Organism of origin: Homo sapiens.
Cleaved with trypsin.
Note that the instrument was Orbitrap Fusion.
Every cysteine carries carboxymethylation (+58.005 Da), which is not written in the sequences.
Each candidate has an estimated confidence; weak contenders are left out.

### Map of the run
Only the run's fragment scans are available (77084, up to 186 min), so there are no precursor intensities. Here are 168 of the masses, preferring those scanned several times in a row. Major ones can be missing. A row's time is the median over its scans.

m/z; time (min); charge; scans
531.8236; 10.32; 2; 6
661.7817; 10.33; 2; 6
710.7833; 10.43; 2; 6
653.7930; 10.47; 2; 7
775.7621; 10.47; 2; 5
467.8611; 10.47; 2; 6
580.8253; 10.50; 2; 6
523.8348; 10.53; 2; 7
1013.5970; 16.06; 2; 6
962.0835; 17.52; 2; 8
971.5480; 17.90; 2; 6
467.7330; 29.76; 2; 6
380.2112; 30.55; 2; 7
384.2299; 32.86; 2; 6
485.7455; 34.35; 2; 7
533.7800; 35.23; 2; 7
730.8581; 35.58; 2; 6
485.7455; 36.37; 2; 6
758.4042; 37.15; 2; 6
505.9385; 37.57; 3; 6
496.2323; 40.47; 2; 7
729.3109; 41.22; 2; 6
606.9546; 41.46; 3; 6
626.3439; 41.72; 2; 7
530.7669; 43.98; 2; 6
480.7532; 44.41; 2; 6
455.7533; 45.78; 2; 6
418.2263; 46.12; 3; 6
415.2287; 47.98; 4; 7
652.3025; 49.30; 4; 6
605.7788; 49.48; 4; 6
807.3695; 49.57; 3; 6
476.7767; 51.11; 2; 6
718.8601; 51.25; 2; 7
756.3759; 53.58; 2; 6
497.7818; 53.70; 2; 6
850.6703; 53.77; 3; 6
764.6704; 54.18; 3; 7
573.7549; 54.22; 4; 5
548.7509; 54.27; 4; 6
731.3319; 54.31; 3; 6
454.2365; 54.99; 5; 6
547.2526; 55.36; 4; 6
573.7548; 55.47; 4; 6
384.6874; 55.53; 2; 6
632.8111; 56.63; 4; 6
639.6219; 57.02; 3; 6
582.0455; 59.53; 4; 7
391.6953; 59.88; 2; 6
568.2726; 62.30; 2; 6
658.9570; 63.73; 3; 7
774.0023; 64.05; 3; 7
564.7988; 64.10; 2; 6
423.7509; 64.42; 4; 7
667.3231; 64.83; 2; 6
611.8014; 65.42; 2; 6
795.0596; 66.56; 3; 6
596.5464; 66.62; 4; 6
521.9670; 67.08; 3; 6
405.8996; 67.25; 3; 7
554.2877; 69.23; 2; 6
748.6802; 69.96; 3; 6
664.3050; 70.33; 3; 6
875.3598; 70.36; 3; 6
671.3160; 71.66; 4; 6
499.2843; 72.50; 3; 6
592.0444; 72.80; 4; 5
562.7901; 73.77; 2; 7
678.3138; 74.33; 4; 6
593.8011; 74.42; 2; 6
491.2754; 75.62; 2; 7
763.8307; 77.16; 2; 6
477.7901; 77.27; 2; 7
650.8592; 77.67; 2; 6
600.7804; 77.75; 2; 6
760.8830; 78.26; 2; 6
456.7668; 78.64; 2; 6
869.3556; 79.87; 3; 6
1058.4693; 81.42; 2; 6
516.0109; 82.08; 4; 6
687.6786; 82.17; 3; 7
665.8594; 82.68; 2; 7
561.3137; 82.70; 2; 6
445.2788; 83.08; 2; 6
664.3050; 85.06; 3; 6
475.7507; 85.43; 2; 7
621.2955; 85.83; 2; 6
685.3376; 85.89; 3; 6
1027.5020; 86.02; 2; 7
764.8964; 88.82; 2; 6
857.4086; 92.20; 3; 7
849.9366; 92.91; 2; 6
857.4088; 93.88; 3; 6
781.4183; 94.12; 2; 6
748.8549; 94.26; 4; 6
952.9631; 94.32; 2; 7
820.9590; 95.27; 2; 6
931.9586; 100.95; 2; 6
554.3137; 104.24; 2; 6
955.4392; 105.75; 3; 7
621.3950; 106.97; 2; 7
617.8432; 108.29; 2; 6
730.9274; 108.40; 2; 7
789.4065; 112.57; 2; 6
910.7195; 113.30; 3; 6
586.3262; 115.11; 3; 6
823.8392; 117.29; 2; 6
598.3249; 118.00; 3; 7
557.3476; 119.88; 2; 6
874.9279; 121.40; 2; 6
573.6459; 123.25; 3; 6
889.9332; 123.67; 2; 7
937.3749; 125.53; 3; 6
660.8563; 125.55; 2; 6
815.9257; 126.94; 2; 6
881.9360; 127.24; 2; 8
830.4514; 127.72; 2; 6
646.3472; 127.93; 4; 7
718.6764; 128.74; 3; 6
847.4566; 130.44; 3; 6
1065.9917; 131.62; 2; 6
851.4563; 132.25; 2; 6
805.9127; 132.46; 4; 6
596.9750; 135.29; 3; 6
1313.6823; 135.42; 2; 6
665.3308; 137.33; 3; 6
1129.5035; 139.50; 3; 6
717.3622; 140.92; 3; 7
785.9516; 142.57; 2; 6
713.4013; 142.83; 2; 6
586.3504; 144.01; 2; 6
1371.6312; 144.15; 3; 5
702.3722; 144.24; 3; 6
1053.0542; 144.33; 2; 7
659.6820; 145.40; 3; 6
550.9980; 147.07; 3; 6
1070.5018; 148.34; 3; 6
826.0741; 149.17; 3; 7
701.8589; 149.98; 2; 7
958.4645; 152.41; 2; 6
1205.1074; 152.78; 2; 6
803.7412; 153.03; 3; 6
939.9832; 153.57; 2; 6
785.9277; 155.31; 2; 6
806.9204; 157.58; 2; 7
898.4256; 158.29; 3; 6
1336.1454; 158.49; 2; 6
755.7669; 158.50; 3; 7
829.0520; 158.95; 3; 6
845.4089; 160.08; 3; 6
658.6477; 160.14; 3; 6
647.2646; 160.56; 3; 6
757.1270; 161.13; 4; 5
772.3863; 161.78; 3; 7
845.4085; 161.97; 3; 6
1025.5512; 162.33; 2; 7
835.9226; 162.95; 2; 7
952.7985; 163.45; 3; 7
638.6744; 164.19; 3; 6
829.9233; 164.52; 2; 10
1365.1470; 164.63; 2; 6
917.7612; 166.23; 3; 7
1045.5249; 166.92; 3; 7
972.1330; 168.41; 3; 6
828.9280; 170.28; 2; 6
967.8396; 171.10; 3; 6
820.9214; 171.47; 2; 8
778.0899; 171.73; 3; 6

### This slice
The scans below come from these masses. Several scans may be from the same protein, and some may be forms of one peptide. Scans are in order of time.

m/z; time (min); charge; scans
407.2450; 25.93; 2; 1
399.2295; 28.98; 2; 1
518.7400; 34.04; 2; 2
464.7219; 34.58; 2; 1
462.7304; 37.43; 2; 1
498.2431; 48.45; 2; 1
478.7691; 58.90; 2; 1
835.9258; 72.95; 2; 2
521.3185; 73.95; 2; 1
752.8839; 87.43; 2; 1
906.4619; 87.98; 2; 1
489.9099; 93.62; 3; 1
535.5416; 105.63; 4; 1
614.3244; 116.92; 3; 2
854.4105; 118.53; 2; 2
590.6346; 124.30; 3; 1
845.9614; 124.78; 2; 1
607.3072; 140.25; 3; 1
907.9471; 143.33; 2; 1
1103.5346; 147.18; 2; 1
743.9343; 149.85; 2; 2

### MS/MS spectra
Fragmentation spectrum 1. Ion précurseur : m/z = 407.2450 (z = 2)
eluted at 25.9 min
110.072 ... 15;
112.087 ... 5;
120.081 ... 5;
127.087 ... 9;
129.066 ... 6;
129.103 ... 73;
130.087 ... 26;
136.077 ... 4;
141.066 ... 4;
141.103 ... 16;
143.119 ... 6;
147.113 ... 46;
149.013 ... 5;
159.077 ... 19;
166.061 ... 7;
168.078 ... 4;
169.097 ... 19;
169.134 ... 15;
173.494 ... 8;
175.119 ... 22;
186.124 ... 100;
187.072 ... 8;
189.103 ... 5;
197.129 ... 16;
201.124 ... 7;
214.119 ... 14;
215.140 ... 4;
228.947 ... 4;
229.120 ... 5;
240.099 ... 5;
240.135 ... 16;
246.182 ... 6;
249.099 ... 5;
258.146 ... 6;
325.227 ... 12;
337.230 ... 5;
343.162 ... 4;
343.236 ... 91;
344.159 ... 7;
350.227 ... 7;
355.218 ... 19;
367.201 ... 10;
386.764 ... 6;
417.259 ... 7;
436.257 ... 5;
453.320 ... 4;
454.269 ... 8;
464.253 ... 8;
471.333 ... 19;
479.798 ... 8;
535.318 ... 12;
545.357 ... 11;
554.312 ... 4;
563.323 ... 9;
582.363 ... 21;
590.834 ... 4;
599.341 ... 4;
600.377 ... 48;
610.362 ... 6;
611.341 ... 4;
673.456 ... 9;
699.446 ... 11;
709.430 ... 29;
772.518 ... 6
Shortlist:
- NVEKPVK	very high, 99%
Protein: Golgi reassembly-stacking protein 2 (GORASP2, Q9H8Y8) (or a close relative)
Peak annotations:
a2: 186.124
y3: 343.236
y1-18: 129.103
y5: 600.377
y1: 147.113
y1-17: 130.087
y5-18: 582.363
y4: 471.333
internal PV: 197.129
internal EK-18: 240.135
internal PV-28: 169.134
b2: 214.119
y3-18: 325.227
y6: 699.446
internal VEKP: 454.269
y6^2: 350.227
internal VE-28: 201.124
internal EK: 258.146
y2: 246.182
internal VE: 229.120
b3: 343.162
y4-18: 453.320

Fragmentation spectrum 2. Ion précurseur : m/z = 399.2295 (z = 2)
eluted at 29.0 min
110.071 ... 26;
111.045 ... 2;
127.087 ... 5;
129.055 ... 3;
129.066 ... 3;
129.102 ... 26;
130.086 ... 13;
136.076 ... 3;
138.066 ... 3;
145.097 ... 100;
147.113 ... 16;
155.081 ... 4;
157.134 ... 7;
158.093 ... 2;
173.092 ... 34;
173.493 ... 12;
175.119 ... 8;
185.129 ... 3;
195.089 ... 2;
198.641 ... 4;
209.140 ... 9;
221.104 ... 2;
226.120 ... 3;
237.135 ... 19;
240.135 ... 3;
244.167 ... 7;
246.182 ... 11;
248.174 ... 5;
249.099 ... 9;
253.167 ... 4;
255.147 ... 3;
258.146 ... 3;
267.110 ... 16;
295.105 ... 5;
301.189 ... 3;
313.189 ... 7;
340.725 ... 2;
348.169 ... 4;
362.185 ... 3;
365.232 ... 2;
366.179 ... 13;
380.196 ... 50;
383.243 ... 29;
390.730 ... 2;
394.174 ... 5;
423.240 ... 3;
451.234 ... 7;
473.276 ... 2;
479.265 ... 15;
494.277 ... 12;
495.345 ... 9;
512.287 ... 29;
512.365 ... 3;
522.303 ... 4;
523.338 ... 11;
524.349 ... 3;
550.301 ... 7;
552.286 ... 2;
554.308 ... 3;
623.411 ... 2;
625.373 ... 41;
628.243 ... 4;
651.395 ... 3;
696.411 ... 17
Shortlist:
- TAIEHVK	very high, 99%
Protein: Nucleotidyltransferase MB21D2 (MB21D2, Q8IYB1)
Peak annotations:
a2: 145.097
internal IEH: 380.196
y5: 625.373
b2: 173.092
y3: 383.243
y4: 512.287
y1-18: 129.102
H immonium: 110.071
internal HV: 237.135
y6: 696.411
internal EH: 267.110
y1: 147.113
internal IEHV: 479.265
y1-17: 130.086
internal EHV: 366.179
y4-18: 494.277
y2: 246.182
internal HV-28: 209.140
internal EH-18: 249.099
internal AIEH: 451.234
y5^2: 313.189
internal AI-28: 157.134
b2-18: 155.081
internal EHV-18: 348.169
internal AI: 185.129
internal IEH-18: 362.185
b5: 552.286
y3-18: 365.232

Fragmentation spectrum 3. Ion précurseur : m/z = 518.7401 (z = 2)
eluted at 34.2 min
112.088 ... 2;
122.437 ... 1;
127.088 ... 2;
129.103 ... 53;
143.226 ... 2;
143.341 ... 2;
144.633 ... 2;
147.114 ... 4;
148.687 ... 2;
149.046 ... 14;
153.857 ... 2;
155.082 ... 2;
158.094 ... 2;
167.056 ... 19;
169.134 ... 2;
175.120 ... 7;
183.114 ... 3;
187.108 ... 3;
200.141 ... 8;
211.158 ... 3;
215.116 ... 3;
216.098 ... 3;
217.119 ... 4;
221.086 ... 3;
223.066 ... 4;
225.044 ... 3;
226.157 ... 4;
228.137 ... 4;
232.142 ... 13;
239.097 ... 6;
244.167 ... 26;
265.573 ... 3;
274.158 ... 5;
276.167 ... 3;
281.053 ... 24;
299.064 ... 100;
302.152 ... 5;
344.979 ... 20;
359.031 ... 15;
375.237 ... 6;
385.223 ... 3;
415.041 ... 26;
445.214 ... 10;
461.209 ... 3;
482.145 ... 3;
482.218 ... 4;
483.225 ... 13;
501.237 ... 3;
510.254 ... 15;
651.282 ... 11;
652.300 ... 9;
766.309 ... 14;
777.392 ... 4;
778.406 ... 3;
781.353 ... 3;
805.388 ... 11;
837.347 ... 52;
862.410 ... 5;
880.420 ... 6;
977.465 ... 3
Shortlist:
- AKADCDISR	very high, 99%
Protein: Myosin phosphatase Rho-interacting protein (MPRIP, Q6WCQ1)
Peak annotations:
y7: 837.347
y6: 766.309
y8^2: 483.225
y5: 651.282
b2: 200.141
y1: 175.120
y3: 375.237
b2-17: 183.114
y1-17: 158.094
R-17 immonium: 112.088
Probable co-eluting peptide: RVEYGAEGR (2+), giving y2 232.142, b3 385.223, y7 781.353, b7 805.388, b8 862.410, y8 880.420

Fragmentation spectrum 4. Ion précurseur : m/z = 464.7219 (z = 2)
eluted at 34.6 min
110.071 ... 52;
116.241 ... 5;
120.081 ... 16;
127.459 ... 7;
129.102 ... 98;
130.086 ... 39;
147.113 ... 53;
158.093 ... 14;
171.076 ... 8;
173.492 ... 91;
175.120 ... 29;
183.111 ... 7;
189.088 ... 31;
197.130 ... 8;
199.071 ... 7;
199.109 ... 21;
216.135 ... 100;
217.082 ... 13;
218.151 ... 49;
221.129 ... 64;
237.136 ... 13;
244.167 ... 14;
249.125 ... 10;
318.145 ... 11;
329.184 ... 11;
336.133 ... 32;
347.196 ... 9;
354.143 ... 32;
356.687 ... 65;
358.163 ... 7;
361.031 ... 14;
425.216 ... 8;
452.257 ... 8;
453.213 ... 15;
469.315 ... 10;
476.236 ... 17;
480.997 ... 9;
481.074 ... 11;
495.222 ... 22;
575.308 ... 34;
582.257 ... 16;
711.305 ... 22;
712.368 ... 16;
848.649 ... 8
Shortlist:
- SEHVEEAK	very high, 99%
Protein: Syntaxin-3 (STX3, Q13277)
Peak annotations:
y1-18: 129.102
y6^2: 356.687
y1: 147.113
H immonium: 110.071
y2: 218.151
y1-17: 130.086
y5: 575.308
b3: 354.143
b3-18: 336.133
a2: 189.088
internal EHVE: 495.222
b6: 711.305
y4: 476.236
y6: 712.368
b5: 582.257
b4: 453.213
internal HV: 237.136
b2: 217.082
y3-18: 329.184
y3: 347.196
a4: 425.216
internal VEE: 358.163
b2-18: 199.071

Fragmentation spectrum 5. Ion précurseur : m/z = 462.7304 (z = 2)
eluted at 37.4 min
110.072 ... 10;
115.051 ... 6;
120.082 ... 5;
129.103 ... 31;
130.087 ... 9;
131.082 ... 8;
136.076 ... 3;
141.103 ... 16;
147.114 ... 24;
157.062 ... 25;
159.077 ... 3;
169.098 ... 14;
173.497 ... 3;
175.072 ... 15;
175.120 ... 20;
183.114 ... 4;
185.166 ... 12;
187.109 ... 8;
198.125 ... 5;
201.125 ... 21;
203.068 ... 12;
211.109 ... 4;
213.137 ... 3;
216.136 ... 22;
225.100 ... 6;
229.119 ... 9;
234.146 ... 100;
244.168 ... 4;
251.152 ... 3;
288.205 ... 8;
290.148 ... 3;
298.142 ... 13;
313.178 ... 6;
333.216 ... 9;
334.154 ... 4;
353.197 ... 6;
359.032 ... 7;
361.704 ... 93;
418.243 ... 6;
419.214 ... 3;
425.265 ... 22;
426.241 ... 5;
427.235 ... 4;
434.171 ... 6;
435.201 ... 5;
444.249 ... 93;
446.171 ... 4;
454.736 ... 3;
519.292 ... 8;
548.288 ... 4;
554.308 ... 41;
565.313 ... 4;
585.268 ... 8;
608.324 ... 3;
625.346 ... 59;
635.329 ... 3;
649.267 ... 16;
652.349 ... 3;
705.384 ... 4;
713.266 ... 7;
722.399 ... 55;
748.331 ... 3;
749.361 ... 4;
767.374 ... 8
Shortlist:
- SDPAEHLR	very high, 99%
Protein: Nucleotidyltransferase MB21D2 (MB21D2, Q8IYB1)
Peak annotations:
y6^2: 361.704
y5: 625.346
y6: 722.399
y4: 554.308
y3: 425.265
y1: 175.120
a2: 175.072
internal PAE: 298.142
b2: 203.068
H immonium: 110.072
y2: 288.205
y5^2: 313.178
internal PAEH: 435.201
internal PAEHL: 548.288
y5-17: 608.324
y7^2: 419.214

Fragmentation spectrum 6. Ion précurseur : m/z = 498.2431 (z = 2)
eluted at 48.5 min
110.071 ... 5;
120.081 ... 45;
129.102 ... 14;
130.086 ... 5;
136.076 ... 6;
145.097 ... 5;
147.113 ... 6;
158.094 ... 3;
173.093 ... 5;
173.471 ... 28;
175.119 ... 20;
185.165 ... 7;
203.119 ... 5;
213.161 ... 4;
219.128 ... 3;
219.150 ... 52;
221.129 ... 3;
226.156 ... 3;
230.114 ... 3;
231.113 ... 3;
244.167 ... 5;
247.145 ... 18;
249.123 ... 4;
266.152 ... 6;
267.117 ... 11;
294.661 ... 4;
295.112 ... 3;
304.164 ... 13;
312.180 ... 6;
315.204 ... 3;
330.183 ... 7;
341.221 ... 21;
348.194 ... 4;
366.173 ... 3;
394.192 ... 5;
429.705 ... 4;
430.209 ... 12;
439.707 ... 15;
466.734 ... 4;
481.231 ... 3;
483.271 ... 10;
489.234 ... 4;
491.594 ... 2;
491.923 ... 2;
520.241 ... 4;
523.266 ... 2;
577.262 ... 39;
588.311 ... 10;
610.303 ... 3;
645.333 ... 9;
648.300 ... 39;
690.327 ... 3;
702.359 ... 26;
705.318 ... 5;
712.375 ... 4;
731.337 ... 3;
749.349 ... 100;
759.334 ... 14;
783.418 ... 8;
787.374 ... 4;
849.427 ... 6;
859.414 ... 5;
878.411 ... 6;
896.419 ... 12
Shortlist:
- VFTAGSEER	very high, 99%
Protein: Inactive tyrosine-protein kinase 7 (PTK7, Q13308)
Peak annotations:
y7: 749.349
a2: 219.150
F immonium: 120.081
y5: 577.262
y6: 648.300
y1: 175.119
b2: 247.145
y8-18^2: 439.707
y2: 304.164
y8: 896.419
b3-18: 330.183
y8-18: 878.411
internal TA-28: 145.097
internal TA: 173.093
internal FT: 249.123
b3: 348.194
y4: 520.241
internal FT-18: 231.113
y7-18^2: 366.173
y7-18: 731.337
internal FT-28: 221.129
y1-17: 158.094
internal TAG: 230.114

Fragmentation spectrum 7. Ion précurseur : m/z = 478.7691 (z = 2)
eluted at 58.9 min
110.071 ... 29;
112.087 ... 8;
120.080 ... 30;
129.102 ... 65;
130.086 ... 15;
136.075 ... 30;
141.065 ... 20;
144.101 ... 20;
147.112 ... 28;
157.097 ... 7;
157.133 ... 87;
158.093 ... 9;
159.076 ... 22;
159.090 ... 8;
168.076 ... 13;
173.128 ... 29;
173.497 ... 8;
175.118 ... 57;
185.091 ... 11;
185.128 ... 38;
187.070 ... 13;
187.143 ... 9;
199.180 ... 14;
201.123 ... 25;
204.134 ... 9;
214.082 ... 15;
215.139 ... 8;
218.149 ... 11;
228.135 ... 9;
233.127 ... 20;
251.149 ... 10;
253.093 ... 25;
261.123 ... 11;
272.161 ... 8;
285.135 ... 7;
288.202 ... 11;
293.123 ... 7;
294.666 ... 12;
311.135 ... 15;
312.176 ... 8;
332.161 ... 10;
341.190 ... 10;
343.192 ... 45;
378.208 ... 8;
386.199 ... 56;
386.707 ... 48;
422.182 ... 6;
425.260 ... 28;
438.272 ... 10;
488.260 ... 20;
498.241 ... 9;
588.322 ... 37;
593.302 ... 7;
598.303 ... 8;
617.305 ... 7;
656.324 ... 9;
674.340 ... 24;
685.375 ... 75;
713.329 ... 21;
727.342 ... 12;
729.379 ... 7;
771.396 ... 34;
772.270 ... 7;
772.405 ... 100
Shortlist:
- AISPYHLR	very high, 99%
Protein: Nucleotidyltransferase MB21D2 (MB21D2, Q8IYB1)
Peak annotations:
y6: 772.405
a2: 157.133
y5: 685.375
y1: 175.118
y6^2: 386.707
y5^2: 343.192
b2: 185.128
y4: 588.322
Y immonium: 136.075
internal IS-28: 173.128
H immonium: 110.071
y3: 425.260
internal IS: 201.123
internal PY-28: 233.127
y4^2: 294.666
internal SP: 185.091
internal PY: 261.123
y2: 288.202
internal HL: 251.149
y1-17: 158.093
R-17 immonium: 112.087
b3: 272.161
internal SP-28: 157.097

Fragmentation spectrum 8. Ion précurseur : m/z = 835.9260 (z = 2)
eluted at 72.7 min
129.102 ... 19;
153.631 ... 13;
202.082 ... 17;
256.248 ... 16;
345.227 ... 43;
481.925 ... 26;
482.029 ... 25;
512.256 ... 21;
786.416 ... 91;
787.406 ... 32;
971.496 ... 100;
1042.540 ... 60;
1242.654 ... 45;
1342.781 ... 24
Shortlist:
- SNQVSIAGQPAGVESAR	high, 90%
Protein: Protein bicaudal C homolog 1 (BICC1, Q9H694)
Peak annotations:
y10: 971.496
y8: 786.416
y11: 1042.540
y13: 1242.654
b2: 202.082

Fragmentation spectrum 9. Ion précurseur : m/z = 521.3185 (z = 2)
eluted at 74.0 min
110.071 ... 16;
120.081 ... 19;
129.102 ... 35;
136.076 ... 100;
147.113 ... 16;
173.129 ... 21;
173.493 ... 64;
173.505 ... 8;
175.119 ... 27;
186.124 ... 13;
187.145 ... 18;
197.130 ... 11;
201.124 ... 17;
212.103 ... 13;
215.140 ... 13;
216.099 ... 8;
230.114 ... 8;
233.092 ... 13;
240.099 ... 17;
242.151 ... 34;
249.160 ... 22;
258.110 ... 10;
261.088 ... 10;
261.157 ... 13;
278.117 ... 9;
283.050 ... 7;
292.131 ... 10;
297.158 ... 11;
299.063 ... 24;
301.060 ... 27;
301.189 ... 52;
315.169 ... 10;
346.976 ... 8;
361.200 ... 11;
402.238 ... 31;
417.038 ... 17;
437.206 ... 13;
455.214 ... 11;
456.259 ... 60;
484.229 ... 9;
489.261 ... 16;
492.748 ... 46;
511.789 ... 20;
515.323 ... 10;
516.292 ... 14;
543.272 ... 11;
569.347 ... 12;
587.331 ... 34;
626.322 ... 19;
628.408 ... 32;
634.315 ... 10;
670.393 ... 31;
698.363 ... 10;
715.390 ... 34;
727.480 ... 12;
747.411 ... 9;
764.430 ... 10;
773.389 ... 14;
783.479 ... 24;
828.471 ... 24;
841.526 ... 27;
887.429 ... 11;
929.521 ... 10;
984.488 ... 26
Shortlist:
- VTNVLITPGK	very high, 99%
Protein: Proline-rich protein 11 (PRR11, Q96HE9)
Peak annotations:
y3: 301.189
y1-18: 129.102
y6: 628.408
y4: 402.238
y8: 841.526
y5-18^2: 249.160
a2: 173.129
b2: 201.124
y1: 147.113
y2-18: 186.124
y7: 727.480
b3-18: 297.158
y5: 515.323
b3: 315.169
Probable co-eluting peptide: QEITLPPSR (2+), giving y1 175.119, b2 258.110, y4 456.259, y5 569.347, y6 670.393, y7 783.479

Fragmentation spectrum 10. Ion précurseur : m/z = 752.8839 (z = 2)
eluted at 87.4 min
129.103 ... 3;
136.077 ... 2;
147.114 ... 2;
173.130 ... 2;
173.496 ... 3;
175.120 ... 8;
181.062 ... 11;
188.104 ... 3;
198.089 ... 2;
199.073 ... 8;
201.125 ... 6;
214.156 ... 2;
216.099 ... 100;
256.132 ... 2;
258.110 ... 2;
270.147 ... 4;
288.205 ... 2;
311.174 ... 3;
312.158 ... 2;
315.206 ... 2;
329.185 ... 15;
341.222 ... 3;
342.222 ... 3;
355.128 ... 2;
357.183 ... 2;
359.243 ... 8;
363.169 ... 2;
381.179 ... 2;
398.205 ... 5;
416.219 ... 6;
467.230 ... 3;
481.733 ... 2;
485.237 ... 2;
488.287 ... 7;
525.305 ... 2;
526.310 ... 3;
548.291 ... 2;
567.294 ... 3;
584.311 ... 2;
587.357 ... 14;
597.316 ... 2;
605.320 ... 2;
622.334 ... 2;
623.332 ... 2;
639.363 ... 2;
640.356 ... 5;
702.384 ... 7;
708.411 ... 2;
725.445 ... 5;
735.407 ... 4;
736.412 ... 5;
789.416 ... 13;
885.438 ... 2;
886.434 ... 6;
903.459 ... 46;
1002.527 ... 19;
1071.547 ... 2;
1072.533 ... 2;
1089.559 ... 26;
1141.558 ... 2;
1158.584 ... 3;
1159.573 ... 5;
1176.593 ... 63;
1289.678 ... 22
Shortlist:
- SQISSVNSDVEALR	very high, 99%
Protein: Myosin phosphatase Rho-interacting protein (MPRIP, Q6WCQ1)
Peak annotations:
b2: 216.099
y11: 1176.593
y8: 903.459
y10: 1089.559
y12: 1289.678
y9: 1002.527
b3: 329.185
y5: 587.357
y7: 789.416
y1: 175.120
b2-17: 199.073
y3: 359.243
y6: 702.384
y4: 488.287
internal IS: 201.125
b4: 416.219
y8-17: 886.434
y11-17: 1159.573
b4-18: 398.205
y11-18: 1158.584
a2: 188.104
b3-18: 311.174
y10-17: 1072.533
y2: 288.205
b5-18: 485.237
y10-18: 1071.547
b2-18: 198.089
b3-17: 312.158
b6-18: 584.311
internal IS-28: 173.130

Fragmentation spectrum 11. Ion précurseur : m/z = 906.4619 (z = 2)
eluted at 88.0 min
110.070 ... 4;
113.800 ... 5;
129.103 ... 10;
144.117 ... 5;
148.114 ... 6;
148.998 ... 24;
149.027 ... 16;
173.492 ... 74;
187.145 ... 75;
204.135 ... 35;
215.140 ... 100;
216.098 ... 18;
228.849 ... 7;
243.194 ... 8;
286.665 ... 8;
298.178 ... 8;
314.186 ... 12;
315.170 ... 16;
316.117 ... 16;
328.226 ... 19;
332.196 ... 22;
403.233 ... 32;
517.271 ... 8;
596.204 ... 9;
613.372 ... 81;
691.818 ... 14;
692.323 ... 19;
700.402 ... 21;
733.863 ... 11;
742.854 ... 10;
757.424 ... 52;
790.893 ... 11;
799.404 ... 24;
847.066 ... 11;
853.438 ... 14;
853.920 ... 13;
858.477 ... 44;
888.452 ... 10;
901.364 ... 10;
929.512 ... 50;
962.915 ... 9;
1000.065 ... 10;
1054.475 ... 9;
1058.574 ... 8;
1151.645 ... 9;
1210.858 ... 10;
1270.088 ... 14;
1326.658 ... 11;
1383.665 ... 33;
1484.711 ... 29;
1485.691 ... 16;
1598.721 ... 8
Shortlist:
- TLLTGD[Dehydrated]GGGEATGSPLAQGK	moderate, 70%
- TLLTGDGGGE[Dehydrated]ATGSPLAQGK	very low, 15%
- another sequence or form	very low, 15%
The peaks do not settle the modification site.
Protein: Myosin phosphatase Rho-interacting protein (MPRIP, Q6WCQ1)
Peak annotations for the first candidate:
b2: 215.140
y6: 613.372
a2: 187.145
y8: 757.424
y10: 929.512
y9: 858.477
y2: 204.135
y16: 1383.665
y4: 403.233
y17: 1484.711
y18^2: 799.404
y3: 332.196
y7: 700.402
b3: 328.226
y16^2: 692.323
y3-17: 315.170
y3-18: 314.186
y18-17^2: 790.893
y17-18^2: 733.863
y15: 1326.658
y17^2: 742.854
y1-18: 129.103
y11: 1058.574
internal SPL: 298.178

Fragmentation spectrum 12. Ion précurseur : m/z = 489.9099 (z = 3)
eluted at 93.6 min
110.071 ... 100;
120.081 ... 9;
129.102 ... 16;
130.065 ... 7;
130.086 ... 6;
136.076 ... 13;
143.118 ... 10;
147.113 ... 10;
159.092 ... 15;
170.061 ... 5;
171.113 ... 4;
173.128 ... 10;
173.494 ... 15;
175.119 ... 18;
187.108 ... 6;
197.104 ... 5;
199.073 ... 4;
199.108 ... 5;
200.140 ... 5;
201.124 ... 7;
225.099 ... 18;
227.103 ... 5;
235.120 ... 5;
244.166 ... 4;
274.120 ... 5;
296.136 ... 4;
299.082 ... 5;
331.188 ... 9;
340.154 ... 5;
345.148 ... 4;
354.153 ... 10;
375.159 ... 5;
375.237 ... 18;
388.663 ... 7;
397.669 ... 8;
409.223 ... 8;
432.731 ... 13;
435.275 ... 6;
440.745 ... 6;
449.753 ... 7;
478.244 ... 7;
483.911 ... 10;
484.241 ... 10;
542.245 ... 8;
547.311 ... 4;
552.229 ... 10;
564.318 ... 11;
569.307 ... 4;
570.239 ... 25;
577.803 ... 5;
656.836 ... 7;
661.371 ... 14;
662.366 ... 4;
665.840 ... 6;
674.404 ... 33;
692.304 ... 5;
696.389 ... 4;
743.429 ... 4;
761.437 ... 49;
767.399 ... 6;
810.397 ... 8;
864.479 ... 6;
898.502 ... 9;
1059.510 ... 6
Shortlist:
- HSALCHSWLSLR	very high, 99%
Protein: Nucleotidyltransferase MB21D2 (MB21D2, Q8IYB1)
Peak annotations:
H immonium: 110.071
y6: 761.437
y5: 674.404
b5: 570.239
y1: 175.119
y3: 375.237
b2: 225.099
W immonium: 159.092
precursor-17^3: 484.241
b6^2: 354.153
precursor-18^3: 483.911
internal LS-28: 173.128
b5-18: 552.229
y7: 898.502
a5: 542.245
b4: 409.223
b7^2: 397.669
b7-18^2: 388.663
internal LS: 201.124
y11-18^2: 656.836
y7^2: 449.753
y7-18^2: 440.745
y11^2: 665.840
y8: 1059.510
internal SW: 274.120
a2: 197.104
y9-18^2: 577.803
internal CH: 299.082
b3: 296.136
y6-18: 743.429
b6-18^2: 345.148

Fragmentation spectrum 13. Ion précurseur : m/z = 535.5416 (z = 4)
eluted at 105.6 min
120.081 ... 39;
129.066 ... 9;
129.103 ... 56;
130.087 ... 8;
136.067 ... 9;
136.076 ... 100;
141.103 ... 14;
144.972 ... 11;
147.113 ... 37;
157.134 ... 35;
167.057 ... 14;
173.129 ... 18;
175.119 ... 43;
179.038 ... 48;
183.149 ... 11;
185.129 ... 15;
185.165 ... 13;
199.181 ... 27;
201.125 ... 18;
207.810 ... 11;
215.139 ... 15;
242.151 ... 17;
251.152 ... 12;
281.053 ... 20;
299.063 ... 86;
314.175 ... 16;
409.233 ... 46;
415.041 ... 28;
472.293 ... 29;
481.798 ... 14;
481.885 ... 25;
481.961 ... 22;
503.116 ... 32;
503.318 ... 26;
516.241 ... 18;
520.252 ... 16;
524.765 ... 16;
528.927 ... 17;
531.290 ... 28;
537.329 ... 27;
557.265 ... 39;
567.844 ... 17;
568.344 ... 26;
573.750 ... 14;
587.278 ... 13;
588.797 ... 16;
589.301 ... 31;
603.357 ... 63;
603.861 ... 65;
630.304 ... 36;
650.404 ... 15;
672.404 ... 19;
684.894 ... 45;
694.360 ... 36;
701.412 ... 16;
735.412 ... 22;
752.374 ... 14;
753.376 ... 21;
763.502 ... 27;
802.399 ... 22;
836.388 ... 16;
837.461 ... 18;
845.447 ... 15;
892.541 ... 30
Shortlist:
- IAEENLTYAELELIKPHR	very high, 99%
Protein: V-set and transmembrane domain-containing protein 4 (VSTM4, Q8IW00)
Peak annotations:
Y immonium: 136.076
y10^2+i: 603.861
y10^2: 603.357
y3: 409.233
y11^2: 684.894
y1: 175.119
b5: 557.265
a2: 157.134
y7: 892.541
precursor-17^4: 531.290
y4: 537.329
y6: 763.502
y8^2: 503.318
y12^2: 735.412
b7-18: 753.376
y9^2: 567.844
b3: 314.175
y5: 650.404
b2: 185.129

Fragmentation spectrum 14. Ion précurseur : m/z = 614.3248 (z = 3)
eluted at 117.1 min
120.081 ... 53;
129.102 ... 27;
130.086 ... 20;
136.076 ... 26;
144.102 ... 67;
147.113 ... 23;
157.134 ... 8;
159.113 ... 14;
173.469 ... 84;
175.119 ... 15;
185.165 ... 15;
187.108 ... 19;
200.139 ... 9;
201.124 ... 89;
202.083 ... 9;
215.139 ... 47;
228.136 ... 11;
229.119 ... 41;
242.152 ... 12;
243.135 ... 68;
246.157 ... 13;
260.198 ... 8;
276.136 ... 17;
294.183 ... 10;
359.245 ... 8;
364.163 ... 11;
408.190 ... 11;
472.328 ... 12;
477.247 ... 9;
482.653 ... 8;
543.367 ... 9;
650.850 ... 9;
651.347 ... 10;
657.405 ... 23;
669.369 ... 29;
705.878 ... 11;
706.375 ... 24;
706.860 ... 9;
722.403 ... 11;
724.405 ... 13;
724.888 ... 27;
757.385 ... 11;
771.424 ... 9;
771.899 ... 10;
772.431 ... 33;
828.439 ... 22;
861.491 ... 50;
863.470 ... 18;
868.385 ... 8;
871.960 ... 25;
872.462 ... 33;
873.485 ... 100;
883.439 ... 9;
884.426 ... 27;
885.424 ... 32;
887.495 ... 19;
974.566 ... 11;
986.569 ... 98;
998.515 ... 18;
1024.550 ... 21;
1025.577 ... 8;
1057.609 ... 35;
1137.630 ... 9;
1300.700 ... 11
Shortlist:
- DLFQPEHLPLQTQFK	very high, 99%
Protein: Isoform 3 of Nectin-3 (NECTIN3, Q9NQS3-3)
Peak annotations:
a2: 201.124
F immonium: 120.081
y7: 861.491
b2: 229.119
y11^2: 669.369
y12-17^2: 724.888
y1-18: 129.102
y1: 147.113
y1-17: 130.086
y14^2: 863.470
y8: 974.566
internal PEH: 364.163
y2: 294.183
y5: 651.347
internal PEHL: 477.247
b11-18^2: 650.850

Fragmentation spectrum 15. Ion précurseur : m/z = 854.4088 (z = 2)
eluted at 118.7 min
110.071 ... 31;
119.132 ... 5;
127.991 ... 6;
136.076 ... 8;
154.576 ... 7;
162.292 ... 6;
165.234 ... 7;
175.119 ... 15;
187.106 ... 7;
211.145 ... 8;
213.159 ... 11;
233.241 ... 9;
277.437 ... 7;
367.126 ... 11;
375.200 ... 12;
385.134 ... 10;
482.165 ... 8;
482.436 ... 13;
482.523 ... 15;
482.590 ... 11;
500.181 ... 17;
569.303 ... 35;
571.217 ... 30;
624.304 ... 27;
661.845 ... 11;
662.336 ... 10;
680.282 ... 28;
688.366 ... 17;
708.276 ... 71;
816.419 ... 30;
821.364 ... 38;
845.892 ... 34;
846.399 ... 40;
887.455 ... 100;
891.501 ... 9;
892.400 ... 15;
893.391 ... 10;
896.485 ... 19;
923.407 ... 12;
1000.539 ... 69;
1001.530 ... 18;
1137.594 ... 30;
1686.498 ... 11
Shortlist:
- CLE[Dehydrated]NAHLAQALEAER	high, 90%
Protein: Myosin phosphatase Rho-interacting protein (MPRIP, Q6WCQ1)
Peak annotations:
y8: 887.455
b6: 708.276
y9: 1000.539
precursor-17^2+i: 846.399
b7: 821.364
y10^2: 569.303
precursor-17^2: 845.892
H immonium: 110.071
b5: 571.217
y10: 1137.594
y7: 816.419
a6: 680.282
y6: 688.366
b4: 500.181
b8: 892.400
y1: 175.119
y3: 375.200
y12^2: 661.845
b4-18: 482.165

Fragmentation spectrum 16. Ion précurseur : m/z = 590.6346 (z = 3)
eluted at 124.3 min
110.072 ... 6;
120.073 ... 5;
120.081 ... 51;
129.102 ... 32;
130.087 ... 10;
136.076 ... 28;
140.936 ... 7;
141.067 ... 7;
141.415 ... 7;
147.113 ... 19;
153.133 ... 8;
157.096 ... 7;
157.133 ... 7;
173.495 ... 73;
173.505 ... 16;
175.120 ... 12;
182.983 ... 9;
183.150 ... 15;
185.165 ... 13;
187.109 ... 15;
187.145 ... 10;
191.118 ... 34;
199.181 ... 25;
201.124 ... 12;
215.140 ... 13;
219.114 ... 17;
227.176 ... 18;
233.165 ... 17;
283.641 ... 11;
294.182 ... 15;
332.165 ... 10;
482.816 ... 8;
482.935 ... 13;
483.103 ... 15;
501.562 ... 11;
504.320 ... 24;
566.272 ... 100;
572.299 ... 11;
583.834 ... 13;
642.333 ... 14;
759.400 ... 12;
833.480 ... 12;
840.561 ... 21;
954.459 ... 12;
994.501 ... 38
Shortlist:
- HVNTNPLCDLTPIFK	very high, 99%
Protein: Nuclear pore complex protein Nup50 (NUP50, Q9UKX7)
Peak annotations:
b5: 566.272
F immonium: 120.081
y8: 994.501
y1-18: 129.102
y4: 504.320
y1: 147.113
y2: 294.182
y7: 833.480
b5^2: 283.641
y1-17: 130.087
b6^2: 332.165
H immonium: 110.072

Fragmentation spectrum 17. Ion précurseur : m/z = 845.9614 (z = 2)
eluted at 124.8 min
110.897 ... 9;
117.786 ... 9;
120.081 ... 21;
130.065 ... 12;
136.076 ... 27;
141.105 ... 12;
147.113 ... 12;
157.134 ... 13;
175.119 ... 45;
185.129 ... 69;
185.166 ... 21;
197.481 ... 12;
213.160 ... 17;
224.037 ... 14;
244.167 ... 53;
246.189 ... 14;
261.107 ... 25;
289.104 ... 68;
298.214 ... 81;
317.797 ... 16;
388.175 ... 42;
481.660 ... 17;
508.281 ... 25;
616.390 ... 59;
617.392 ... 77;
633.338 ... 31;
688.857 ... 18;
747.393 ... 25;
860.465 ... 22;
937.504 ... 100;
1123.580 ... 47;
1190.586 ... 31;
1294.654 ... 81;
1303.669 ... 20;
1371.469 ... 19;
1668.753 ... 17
Shortlist:
- LALVGNWGTTGLTYPK	very high, 99%
Protein: Dysferlin (DYSF, O75923)
Peak annotations:
y9: 937.504
y12: 1294.654
b3: 298.214
b2: 185.129
y2: 244.167
y10: 1123.580
Y immonium: 136.076
y4: 508.281
internal LV-28: 185.166
y13-17^2: 688.857
internal LV: 213.160
a2: 157.134
y1: 147.113

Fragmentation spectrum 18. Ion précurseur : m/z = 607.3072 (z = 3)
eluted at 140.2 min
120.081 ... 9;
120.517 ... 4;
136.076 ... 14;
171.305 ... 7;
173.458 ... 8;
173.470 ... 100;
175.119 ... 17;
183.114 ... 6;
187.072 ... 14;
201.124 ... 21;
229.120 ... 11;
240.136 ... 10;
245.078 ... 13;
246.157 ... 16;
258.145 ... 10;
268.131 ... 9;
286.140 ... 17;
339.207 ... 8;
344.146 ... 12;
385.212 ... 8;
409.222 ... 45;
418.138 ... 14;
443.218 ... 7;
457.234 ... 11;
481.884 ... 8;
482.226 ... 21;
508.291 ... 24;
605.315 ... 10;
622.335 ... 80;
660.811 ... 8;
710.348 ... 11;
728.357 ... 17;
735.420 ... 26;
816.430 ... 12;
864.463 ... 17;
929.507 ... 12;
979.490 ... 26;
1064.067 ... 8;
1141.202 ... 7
Shortlist:
- EGVVDLDLDELNVYAR	very high, 99%
Protein: Nucleotidyltransferase MB21D2 (MB21D2, Q8IYB1)
Peak annotations:
y5: 622.335
y3: 409.222
y6: 735.420
y8: 979.490
y4: 508.291
internal DL-28: 201.124
b5-18: 482.226
b3: 286.140
y7: 864.463
y1: 175.119
b7: 728.357
y2: 246.157
b2: 187.072
Y immonium: 136.076
internal DE: 245.078
internal DLD: 344.146
internal DLDL: 457.234
internal DL: 229.120
b7-18: 710.348
y5-17: 605.315
a3: 258.145
b3-18: 268.131
b4: 385.212
internal VDLD: 443.218

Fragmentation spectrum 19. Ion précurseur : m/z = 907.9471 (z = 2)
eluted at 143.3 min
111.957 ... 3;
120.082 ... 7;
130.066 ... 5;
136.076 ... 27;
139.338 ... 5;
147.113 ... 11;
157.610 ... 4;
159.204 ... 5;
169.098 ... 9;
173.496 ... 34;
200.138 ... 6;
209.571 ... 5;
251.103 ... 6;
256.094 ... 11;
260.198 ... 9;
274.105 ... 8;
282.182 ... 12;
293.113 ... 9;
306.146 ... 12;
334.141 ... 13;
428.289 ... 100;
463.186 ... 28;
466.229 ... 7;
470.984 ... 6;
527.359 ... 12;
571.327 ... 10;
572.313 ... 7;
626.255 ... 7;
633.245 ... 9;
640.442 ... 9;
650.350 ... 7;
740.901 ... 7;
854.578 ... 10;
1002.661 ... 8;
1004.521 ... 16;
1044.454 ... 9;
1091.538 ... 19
Shortlist:
- GTDYDM[Oxidation]DFTLLVPALK	high, 90%
Protein: Nucleotidyltransferase MB21D2 (MB21D2, Q8IYB1)
Peak annotations:
y4: 428.289
Y immonium: 136.076
y5: 527.359
internal PAL: 282.182
b3-18: 256.094
y1: 147.113
y8: 854.578
internal PA: 169.098
y2: 260.198
y6: 640.442
b3: 274.105
F immonium: 120.082

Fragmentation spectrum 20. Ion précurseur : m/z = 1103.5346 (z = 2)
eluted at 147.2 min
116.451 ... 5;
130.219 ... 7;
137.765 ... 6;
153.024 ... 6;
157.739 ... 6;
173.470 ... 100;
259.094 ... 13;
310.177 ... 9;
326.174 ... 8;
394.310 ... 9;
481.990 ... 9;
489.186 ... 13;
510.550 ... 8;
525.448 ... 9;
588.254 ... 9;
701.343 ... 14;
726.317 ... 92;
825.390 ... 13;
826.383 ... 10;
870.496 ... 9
Shortlist:
- ITEEEVISGFYLVPACSYK	low, 60%
- another sequence or form	low, 40%
Protein: Nucleotidyltransferase MB21D2 (MB21D2, Q8IYB1), if the peptide is right
Peak annotations:
y6: 726.317
b6: 701.343
internal TEEE: 489.186
y7: 825.390
y2: 310.177
b3-18: 326.174

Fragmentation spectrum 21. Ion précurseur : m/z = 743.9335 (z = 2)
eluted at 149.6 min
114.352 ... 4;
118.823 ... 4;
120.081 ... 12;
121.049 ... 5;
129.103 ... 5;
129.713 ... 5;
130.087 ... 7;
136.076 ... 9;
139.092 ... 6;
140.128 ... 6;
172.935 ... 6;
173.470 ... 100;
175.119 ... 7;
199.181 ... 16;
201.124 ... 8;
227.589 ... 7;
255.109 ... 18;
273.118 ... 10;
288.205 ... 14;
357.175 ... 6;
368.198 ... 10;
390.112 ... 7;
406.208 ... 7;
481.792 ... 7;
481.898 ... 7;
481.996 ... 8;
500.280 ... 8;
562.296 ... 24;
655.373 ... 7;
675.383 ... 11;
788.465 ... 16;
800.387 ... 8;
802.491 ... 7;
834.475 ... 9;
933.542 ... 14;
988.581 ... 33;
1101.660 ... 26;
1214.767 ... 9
Shortlist:
- NGTIISIILGVGSSR	very high, 99%
Protein: Nucleotidyltransferase MB21D2 (MB21D2, Q8IYB1)
Peak annotations:
y10: 988.581
y11: 1101.660
y6: 562.296
b3-18: 255.109
y8: 788.465
y7: 675.383
b4-18: 368.198
b3: 273.118
y12: 1214.767
y1: 175.119
y4: 406.208

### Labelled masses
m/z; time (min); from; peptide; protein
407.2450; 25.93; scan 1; NVEKPVK; GORASP2 (or a close relative)
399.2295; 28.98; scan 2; TAIEHVK; MB21D2
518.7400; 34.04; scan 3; AKADCDISR; MPRIP
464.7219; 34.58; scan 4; SEHVEEAK; STX3
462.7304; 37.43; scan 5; SDPAEHLR; MB21D2
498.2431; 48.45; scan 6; VFTAGSEER; PTK7
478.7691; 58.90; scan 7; AISPYHLR; MB21D2
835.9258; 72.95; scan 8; SNQVSIAGQPAGVESAR; BICC1
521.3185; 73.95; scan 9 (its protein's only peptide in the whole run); VTNVLITPGK; PRR11 (rests on one peptide)
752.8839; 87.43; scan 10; SQISSVNSDVEALR; MPRIP
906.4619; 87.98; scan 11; TLLTGD[Dehydrated]GGGEATGSPLAQGK (site uncertain); MPRIP
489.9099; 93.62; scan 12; HSALCHSWLSLR; MB21D2
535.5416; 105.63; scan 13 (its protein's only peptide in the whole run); IAEENLTYAELELIKPHR; VSTM4 (rests on one peptide)
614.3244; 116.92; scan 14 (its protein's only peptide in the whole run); DLFQPEHLPLQTQFK; NECTIN3 (rests on one peptide)
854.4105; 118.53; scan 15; CLE[Dehydrated]NAHLAQALEAER; MPRIP
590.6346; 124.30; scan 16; HVNTNPLCDLTPIFK; NUP50
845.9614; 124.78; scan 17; LALVGNWGTTGLTYPK; DYSF
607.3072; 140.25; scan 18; EGVVDLDLDELNVYAR; MB21D2
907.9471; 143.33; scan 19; GTDYDM[Oxidation]DFTLLVPALK; MB21D2
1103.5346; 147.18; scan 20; ITEEEVISGFYLVPACSYK (uncertain); MB21D2, if the peptide is right
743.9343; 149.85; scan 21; NGTIISIILGVGSSR; MB21D2

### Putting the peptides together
- Scans 2, 5, 7, 12, 18, 19 and 21: 7 peptides of Nucleotidyltransferase MB21D2 (MB21D2, Q8IYB1). These scans cover residues 95-126, 140-151, 216-230, 326-333 and 405-419 of its 491 residues. Scan 20 may belong here too.
- Scans 3, 10, 11 and 15: 4 peptides of Myosin phosphatase Rho-interacting protein (MPRIP, Q6WCQ1). These scans cover residues 793-806, 831-845, 878-897 and 953-961 of its 1025 residues.